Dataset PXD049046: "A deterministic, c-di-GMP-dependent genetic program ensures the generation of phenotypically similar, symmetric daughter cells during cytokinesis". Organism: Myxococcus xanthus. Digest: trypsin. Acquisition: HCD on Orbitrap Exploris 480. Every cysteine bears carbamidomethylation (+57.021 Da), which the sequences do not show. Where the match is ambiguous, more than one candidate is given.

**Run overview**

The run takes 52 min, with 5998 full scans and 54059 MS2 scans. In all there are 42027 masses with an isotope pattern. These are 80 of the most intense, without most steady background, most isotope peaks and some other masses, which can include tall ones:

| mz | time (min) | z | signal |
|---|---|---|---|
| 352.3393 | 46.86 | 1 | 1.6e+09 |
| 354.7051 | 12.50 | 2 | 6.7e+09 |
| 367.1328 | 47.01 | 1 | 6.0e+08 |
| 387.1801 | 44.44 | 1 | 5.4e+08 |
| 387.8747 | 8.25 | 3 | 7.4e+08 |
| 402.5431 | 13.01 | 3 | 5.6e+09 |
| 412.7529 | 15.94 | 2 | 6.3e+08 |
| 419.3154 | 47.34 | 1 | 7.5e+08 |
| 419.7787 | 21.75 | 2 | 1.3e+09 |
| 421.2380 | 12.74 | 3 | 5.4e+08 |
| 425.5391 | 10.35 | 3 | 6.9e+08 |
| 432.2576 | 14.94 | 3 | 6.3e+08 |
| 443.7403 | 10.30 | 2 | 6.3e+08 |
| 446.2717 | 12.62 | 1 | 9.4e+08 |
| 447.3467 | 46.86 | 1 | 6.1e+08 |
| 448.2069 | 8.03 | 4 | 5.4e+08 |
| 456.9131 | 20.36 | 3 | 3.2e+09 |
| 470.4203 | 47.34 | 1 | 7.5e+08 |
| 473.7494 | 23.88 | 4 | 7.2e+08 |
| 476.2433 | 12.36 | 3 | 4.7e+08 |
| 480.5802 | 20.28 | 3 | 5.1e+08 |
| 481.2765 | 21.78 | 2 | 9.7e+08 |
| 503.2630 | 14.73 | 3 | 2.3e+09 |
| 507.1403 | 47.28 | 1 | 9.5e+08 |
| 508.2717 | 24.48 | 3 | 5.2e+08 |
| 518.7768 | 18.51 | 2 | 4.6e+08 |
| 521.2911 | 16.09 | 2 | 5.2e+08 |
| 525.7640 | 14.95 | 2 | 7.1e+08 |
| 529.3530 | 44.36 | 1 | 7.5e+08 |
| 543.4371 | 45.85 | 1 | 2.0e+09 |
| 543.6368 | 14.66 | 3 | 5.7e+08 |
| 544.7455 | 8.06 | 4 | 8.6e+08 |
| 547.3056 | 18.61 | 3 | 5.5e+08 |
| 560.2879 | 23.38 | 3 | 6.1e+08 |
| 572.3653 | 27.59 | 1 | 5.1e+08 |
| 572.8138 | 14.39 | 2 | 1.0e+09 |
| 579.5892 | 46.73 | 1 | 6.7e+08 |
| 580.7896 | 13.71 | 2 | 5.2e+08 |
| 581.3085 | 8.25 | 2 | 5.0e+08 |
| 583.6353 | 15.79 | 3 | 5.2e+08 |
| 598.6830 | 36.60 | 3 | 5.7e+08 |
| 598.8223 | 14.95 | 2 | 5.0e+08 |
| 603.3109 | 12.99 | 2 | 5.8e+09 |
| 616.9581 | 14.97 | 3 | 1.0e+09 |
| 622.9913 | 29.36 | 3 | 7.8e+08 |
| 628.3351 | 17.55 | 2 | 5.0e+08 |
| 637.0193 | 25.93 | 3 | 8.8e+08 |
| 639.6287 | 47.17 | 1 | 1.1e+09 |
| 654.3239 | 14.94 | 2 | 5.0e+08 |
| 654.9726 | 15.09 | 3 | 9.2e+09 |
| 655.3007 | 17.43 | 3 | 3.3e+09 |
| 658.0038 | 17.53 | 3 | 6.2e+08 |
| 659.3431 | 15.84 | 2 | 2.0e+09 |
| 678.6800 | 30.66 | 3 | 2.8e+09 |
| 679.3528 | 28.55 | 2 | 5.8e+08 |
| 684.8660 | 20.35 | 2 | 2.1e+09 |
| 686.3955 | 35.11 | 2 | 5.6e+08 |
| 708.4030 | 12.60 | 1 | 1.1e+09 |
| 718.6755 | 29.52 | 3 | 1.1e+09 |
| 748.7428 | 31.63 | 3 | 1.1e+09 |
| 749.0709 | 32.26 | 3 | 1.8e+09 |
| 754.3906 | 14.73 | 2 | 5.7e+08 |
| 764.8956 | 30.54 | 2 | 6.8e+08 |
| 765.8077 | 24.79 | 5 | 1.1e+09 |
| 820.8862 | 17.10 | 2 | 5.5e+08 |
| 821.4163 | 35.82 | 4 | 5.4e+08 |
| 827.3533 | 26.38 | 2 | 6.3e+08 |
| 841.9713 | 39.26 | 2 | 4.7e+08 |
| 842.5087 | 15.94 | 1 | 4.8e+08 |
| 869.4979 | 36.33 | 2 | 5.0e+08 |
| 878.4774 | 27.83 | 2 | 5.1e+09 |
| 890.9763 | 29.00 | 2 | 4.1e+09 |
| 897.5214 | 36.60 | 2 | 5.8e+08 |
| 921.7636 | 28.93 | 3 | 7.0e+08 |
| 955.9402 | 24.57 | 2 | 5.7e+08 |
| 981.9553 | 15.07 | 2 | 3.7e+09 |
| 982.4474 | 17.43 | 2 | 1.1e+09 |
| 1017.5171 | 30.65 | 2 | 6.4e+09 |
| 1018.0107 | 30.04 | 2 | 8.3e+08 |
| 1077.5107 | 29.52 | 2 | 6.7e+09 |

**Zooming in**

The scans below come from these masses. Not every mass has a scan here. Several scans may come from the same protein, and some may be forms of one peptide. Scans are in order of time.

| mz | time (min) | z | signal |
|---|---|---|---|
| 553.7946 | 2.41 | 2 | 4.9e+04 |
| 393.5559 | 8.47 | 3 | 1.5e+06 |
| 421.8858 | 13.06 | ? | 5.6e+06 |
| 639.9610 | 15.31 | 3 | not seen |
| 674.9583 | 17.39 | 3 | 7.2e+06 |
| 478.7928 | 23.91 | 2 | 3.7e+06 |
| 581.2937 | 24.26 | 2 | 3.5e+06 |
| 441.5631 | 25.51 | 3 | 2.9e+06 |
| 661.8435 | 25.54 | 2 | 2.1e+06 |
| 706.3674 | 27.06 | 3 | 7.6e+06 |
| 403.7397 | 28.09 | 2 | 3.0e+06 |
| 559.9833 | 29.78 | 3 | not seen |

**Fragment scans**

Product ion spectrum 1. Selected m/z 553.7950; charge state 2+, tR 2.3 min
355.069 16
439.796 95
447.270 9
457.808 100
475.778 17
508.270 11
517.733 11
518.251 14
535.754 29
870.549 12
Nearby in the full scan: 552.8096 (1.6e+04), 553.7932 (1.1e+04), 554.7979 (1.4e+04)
Fragment annotation: no assignments
Peptide candidates: unidentified

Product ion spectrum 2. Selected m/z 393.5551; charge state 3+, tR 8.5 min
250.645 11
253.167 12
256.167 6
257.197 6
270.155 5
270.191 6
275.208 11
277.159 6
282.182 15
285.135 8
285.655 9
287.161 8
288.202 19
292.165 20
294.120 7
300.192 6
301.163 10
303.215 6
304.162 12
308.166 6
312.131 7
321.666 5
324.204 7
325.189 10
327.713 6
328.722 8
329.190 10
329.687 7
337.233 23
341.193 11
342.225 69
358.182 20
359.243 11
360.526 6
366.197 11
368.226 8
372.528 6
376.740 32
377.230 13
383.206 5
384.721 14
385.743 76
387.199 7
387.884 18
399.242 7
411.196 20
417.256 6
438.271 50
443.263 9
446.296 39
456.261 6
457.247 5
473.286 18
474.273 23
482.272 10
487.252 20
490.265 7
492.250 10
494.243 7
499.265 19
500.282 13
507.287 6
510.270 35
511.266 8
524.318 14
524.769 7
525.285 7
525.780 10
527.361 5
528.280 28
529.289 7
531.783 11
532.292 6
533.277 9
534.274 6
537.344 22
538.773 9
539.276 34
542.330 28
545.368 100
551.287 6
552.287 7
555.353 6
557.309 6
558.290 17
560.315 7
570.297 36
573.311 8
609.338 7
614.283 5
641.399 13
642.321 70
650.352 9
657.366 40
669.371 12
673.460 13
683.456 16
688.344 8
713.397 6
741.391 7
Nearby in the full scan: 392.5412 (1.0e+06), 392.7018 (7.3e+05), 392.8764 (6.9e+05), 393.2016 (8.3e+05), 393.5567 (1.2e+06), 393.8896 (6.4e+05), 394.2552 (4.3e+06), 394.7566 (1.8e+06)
Fragment annotation:
- y2+, 275.21
- y3+, 438.27
- y4+, 537.34
- b2+, 270.19
- b3+, 399.24
- b4+, 528.28
- b5+, 642.32
- b5++, 321.67
- b6+, 741.39
- y2-H2O+, 257.20
- y8-NH3++, 524.77
- b2-NH3+, 253.17
- b4-H2O+, 510.27
- a4+, 500.28
- a6+, 713.40
- prec-NH3+++, 387.88
Peptide candidates:
#1 IREENVYKK [0.99]
Protein: Cell division protein FtsA (ftsA, A0AAE6G4H3)
Likely also present: SHSVVVAGTHGK (3+, m/z 393.55): b3+ 312.13, y3+ 341.19, y5+ 499.27, y6+ 570.30, b6+ 609.34, y7+ 669.37

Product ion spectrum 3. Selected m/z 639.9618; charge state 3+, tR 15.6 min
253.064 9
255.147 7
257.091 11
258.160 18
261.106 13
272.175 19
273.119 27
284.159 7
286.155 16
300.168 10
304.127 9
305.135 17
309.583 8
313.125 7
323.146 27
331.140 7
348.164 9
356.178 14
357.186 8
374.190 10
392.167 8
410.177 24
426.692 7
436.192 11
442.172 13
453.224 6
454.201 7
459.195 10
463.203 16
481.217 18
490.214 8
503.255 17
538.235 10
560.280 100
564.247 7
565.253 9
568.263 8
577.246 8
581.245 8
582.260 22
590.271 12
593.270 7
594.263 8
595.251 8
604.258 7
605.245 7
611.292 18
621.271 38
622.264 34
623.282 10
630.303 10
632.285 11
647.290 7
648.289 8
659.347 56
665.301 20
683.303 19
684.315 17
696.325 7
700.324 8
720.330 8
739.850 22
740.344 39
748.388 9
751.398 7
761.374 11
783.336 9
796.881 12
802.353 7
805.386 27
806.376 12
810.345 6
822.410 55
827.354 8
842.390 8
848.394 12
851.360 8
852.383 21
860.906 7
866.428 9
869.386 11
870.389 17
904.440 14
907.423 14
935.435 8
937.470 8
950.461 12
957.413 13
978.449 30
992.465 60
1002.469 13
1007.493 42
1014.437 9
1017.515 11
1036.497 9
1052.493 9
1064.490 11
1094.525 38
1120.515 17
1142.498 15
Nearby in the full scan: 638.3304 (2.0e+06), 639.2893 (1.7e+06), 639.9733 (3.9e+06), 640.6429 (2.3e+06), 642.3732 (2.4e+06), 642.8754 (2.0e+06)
Fragment annotation: no assignments
Peptide candidates: no reliable match

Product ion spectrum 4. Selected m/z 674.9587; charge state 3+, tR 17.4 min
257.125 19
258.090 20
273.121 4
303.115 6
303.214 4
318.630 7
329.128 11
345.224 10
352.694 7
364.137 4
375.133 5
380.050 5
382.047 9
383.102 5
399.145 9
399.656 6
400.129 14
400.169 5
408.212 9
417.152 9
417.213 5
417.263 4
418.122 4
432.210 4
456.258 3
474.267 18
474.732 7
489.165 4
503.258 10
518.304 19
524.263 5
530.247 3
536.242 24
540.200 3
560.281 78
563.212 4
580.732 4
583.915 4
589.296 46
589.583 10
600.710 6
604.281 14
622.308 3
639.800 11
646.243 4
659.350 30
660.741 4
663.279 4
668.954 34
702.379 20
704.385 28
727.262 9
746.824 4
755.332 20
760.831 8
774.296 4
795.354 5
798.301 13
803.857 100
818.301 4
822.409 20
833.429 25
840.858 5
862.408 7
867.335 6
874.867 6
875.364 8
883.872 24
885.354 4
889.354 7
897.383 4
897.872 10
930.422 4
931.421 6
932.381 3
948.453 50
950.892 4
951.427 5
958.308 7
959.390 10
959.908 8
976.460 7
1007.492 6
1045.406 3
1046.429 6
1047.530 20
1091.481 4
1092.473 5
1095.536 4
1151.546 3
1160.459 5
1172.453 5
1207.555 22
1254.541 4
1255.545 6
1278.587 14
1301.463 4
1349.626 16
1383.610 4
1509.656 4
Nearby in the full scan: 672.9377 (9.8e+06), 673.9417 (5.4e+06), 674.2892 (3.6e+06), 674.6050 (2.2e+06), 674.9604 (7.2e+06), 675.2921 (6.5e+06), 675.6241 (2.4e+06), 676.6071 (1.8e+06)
Fragment annotation:
- y2+, 303.21
- y4+, 518.30
- y5+, 704.39
- y5++, 352.69
- y6+, 833.43
- y6++, 417.21
- y7+, 948.45
- y7++, 474.73
- y8+, 1047.53
- y8++, 524.26
- y9+, 1207.56
- y9++, 604.28
- y10+, 1278.59
- y10++, 639.80
- y11+, 1349.63
- y12+, 1509.66
- y12++, 755.33
- y13++, 803.86
- y13+++, 536.24
- y14++, 883.87
- y14+++, 589.58
- b2+, 257.13
- b3+, 417.15
- y6-H2O++, 408.21
- y7-NH3+, 931.42
- y12-NH3++, 746.82
- y13-NH3++, 795.35
- y14-H2O++, 874.87
- y14-NH3++, 875.36
- b3-H2O+, 399.15
- b3-NH3+, 400.13
- b6-H2O+, 727.26
- b7-H2O+, 798.30
- b11-H2O+, 1301.46
- prec-H2O+++, 668.95
- internal CP, 258.09
- internal PCA, 329.13
- internal CVD, 375.13
- internal CPC, 418.12
Peptide candidates:
#1 QQCPCAACVDEWTNKR [0.99]
Protein: DUF971 domain-containing protein (HNV28_11410, A0A7Y4MRX8)

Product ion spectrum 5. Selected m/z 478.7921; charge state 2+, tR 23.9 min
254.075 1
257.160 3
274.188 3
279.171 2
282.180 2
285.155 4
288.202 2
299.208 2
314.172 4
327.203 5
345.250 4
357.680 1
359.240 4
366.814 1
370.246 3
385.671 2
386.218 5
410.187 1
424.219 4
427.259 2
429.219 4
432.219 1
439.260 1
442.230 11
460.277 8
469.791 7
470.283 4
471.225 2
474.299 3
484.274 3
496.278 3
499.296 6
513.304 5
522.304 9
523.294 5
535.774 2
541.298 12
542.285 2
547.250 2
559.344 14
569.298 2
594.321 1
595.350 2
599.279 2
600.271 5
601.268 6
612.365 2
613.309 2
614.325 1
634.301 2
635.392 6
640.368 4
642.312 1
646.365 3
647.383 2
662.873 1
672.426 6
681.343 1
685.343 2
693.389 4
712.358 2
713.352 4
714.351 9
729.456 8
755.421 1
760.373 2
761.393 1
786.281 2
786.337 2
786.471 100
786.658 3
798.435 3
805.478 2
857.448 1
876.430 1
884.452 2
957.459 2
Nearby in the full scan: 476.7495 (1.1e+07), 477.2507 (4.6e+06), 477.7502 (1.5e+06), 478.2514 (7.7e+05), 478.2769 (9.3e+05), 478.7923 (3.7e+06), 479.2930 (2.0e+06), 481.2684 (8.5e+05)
Fragment annotation:
- y3+, 345.25
- y4+, 460.28
- y5+, 559.34
- y6+, 672.43
- y7+, 729.46
- y8+, 786.47
- b4+, 285.16
- b7-H2O+, 594.32
- b8-H2O+, 693.39
- a4+, 257.16
- prec-H2O++, 469.79
- prec-NH3++, 470.28
- internal VDV, 314.17
- internal GGLV, 327.20
Peptide candidates:
#1 GIGGLVDVVK [0.99]
Protein: Cell division protein FtsA (ftsA, A0AAE6G4H3)

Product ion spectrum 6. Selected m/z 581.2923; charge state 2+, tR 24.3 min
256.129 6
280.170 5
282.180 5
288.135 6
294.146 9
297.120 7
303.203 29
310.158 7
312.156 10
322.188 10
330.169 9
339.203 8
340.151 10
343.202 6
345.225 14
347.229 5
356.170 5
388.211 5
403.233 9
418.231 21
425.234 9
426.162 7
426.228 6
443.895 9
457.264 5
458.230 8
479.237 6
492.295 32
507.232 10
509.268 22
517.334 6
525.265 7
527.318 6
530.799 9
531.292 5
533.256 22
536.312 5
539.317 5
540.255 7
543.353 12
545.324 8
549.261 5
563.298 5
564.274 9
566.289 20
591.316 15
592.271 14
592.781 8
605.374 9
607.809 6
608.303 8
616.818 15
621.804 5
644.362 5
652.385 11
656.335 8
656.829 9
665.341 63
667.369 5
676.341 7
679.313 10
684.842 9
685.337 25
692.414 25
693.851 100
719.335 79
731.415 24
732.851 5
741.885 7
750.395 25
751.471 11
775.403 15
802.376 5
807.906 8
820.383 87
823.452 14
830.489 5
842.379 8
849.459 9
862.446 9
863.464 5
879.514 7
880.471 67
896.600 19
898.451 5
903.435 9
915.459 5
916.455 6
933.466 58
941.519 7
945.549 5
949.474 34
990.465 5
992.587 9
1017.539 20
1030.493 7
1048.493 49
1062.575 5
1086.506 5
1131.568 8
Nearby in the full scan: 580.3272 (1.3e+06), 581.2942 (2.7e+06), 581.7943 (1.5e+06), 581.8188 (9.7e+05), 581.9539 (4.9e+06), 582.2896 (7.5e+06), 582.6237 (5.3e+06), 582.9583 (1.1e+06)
Fragment annotation:
- y3+, 303.20
- y4+, 418.23
- y5+, 533.26
- y6+, 719.34
- y7+, 820.38
- y8+, 933.47
- y9+, 1048.49
- y7-H2O+, 802.38
- y8-H2O+, 915.46
- y8-H2O++, 458.23
Peptide candidates:
#1 LDLTWDDGVK [0.99]
Protein: DUF971 domain-containing protein (HNV28_11410, A0A7Y4MRX8)
Likely also present: EDLGPTNHGMSLFVAR (3+, m/z 581.96): y3+ 345.23, y4+ 492.30, y5+ 605.37, y7+ 823.45, y8+ 880.47, y10+ 1131.57

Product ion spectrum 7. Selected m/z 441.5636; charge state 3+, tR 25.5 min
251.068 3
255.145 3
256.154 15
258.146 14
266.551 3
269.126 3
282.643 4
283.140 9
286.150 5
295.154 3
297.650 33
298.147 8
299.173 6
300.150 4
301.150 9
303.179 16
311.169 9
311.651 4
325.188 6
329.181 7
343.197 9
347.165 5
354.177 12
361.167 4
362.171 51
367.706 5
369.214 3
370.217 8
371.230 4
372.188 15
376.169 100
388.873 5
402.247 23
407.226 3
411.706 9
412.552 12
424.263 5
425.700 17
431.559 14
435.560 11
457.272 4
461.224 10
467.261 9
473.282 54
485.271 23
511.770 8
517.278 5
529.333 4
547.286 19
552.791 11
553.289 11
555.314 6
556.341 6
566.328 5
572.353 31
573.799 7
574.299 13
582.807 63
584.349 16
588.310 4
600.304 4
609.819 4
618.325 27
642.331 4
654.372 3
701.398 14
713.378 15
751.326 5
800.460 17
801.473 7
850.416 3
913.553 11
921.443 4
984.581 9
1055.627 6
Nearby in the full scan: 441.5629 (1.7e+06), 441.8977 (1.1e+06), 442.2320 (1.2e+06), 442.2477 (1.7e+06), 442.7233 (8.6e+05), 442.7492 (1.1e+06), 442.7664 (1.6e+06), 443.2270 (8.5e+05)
Fragment annotation:
- y2+, 303.18
- y3+, 402.25
- y4+, 473.28
- y5+, 588.31
- b5++, 283.14
- b8+, 850.42
- b8++, 425.70
- b9+, 921.44
- b9++, 461.22
- y2-NH3+, 286.15
- y6-NH3+, 642.33
- prec-H2O+++, 435.56
Peptide candidates:
#1 AVHQEVADAVQR [0.90]
Protein: Acyltransferase (MXAN_7243, Q1CW67)

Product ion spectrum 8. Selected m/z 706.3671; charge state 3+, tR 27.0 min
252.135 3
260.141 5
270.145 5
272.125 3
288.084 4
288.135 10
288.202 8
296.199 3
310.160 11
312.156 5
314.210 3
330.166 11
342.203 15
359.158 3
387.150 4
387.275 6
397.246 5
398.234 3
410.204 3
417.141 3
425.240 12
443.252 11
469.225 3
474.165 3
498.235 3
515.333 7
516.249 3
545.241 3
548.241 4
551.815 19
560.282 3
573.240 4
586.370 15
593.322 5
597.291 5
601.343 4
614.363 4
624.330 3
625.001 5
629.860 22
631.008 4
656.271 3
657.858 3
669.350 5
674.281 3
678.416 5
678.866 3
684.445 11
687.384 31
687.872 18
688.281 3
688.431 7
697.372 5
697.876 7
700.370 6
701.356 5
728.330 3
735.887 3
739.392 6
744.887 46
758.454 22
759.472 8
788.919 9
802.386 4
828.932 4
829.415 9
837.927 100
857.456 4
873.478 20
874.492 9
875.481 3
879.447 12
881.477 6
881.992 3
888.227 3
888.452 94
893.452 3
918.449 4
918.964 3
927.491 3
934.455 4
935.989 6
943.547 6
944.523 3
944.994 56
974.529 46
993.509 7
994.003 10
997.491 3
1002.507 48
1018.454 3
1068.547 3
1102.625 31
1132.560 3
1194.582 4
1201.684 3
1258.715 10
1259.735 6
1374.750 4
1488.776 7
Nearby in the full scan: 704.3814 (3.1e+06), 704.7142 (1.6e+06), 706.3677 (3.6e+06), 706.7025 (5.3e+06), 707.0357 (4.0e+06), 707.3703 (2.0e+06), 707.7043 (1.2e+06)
Fragment annotation:
- y2+, 288.20
- y3+, 387.28
- y4+, 515.33
- y5+, 586.37
- y7+, 758.45
- y8+, 873.48
- y9+, 974.53
- y10+, 1102.63
- y10++, 551.82
- y11+, 1201.68
- y12+, 1258.72
- y12++, 629.86
- y14+, 1488.78
- y14++, 744.89
- y15++, 837.93
- y16++, 888.45
- y17++, 944.99
- y18++, 1002.51
- b3+, 342.20
- b4+, 443.25
- y13-NH3++, 678.87
- y14-H2O++, 735.89
- y15-NH3++, 829.42
- y16-H2O++, 879.45
- y17-H2O++, 935.99
- y18-H2O++, 993.51
- y18-NH3++, 994.00
- b4-H2O+, 425.24
- a3+, 314.21
- prec-H2O+++, 700.37
- internal TW-CO, 260.14
- internal DGV, 272.13
- internal DDG, 288.08
- internal TW, 288.14
- internal DLT-H2O, 312.16
- internal DLT, 330.17
- internal DATA, 359.16
- internal DDGV, 387.15
- internal WDD, 417.14
- internal WDDG, 474.17
- internal DLTW, 516.25
Peptide candidates:
#1 LDLTWDDGVKTDATAQVLR [0.99]
Protein: DUF971 domain-containing protein (HNV28_11410, A0A7Y4MRX8)

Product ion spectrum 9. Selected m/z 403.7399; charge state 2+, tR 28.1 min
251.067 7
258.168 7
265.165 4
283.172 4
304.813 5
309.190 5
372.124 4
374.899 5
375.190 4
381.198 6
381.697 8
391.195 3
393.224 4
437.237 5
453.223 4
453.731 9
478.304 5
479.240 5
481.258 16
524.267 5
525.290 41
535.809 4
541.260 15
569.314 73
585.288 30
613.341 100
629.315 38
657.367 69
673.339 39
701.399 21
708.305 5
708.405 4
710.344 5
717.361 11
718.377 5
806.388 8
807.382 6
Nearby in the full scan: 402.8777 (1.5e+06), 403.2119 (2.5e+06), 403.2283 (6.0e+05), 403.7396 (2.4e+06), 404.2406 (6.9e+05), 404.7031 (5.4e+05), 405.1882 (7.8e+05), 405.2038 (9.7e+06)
Fragment annotation: no assignments
Peptide candidates: no confident match

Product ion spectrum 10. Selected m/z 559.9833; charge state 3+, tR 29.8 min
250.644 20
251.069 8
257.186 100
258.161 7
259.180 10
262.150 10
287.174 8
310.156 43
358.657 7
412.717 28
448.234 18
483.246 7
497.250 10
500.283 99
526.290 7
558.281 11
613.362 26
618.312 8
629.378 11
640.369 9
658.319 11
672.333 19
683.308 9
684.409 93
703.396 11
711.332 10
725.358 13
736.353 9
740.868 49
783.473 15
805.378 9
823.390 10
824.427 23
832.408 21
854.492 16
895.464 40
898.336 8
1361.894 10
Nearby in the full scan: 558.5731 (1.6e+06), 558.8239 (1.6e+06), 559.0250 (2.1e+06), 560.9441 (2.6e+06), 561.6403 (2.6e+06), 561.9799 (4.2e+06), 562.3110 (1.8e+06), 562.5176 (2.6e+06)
Fragment annotation:
- y4+, 500.28
- y4++, 250.64
- y5+, 613.36
- y6+, 684.41
- y7+, 783.47
- y8+, 854.49
- y10++, 640.37
- b6+, 824.43
- b6++, 412.72
- b7+, 895.46
- b7++, 448.23
- y4-NH3+, 483.25
- internal AAK[+226.0776], 497.25
Peptide candidates:
#1 VIDAAK[+226.0776]AVAIPLDR [0.40]
Protein: Cell division protein FtsA (ftsA, A0AAE6G4H3), if the peptide is right

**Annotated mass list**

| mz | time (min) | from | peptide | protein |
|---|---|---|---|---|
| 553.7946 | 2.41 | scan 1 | unknown | - |
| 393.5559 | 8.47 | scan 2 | IREENVYKK | ftsA |
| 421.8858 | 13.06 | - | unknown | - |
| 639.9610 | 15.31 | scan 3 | unknown | - |
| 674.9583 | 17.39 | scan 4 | QQCPCAACVDEWTNKR | DUF971 domain-containing protein (A0A7Y4MRX8) |
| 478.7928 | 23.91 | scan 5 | GIGGLVDVVK | ftsA |
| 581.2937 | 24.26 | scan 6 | LDLTWDDGVK | DUF971 domain-containing protein (A0A7Y4MRX8) |
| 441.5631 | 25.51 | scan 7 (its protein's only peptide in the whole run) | AVHQEVADAVQR | Acyltransferase (Q1CW67) (rests on one peptide) |
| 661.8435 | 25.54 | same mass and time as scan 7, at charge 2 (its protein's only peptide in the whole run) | AVHQEVADAVQR | Acyltransferase (Q1CW67) (rests on one peptide) |
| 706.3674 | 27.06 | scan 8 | LDLTWDDGVKTDATAQVLR | DUF971 domain-containing protein (A0A7Y4MRX8) |
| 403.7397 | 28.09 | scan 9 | unknown | - |
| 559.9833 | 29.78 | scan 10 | VIDAAK[+226.0776]AVAIPLDR (only a guess) | ftsA, if the peptide is right |

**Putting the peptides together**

- Scans 2 and 5: 2 peptides of Cell division protein FtsA (ftsA, A0AAE6G4H3). These scans cover residues 355-364 and 389-397 of its 410 residues. Scan 10 may belong here too.
- Scans 4, 6 and 8: 3 peptides of DUF971 domain-containing protein (HNV28_11410, A0A7Y4MRX8). These scans cover residues 28-62 of its 112 residues.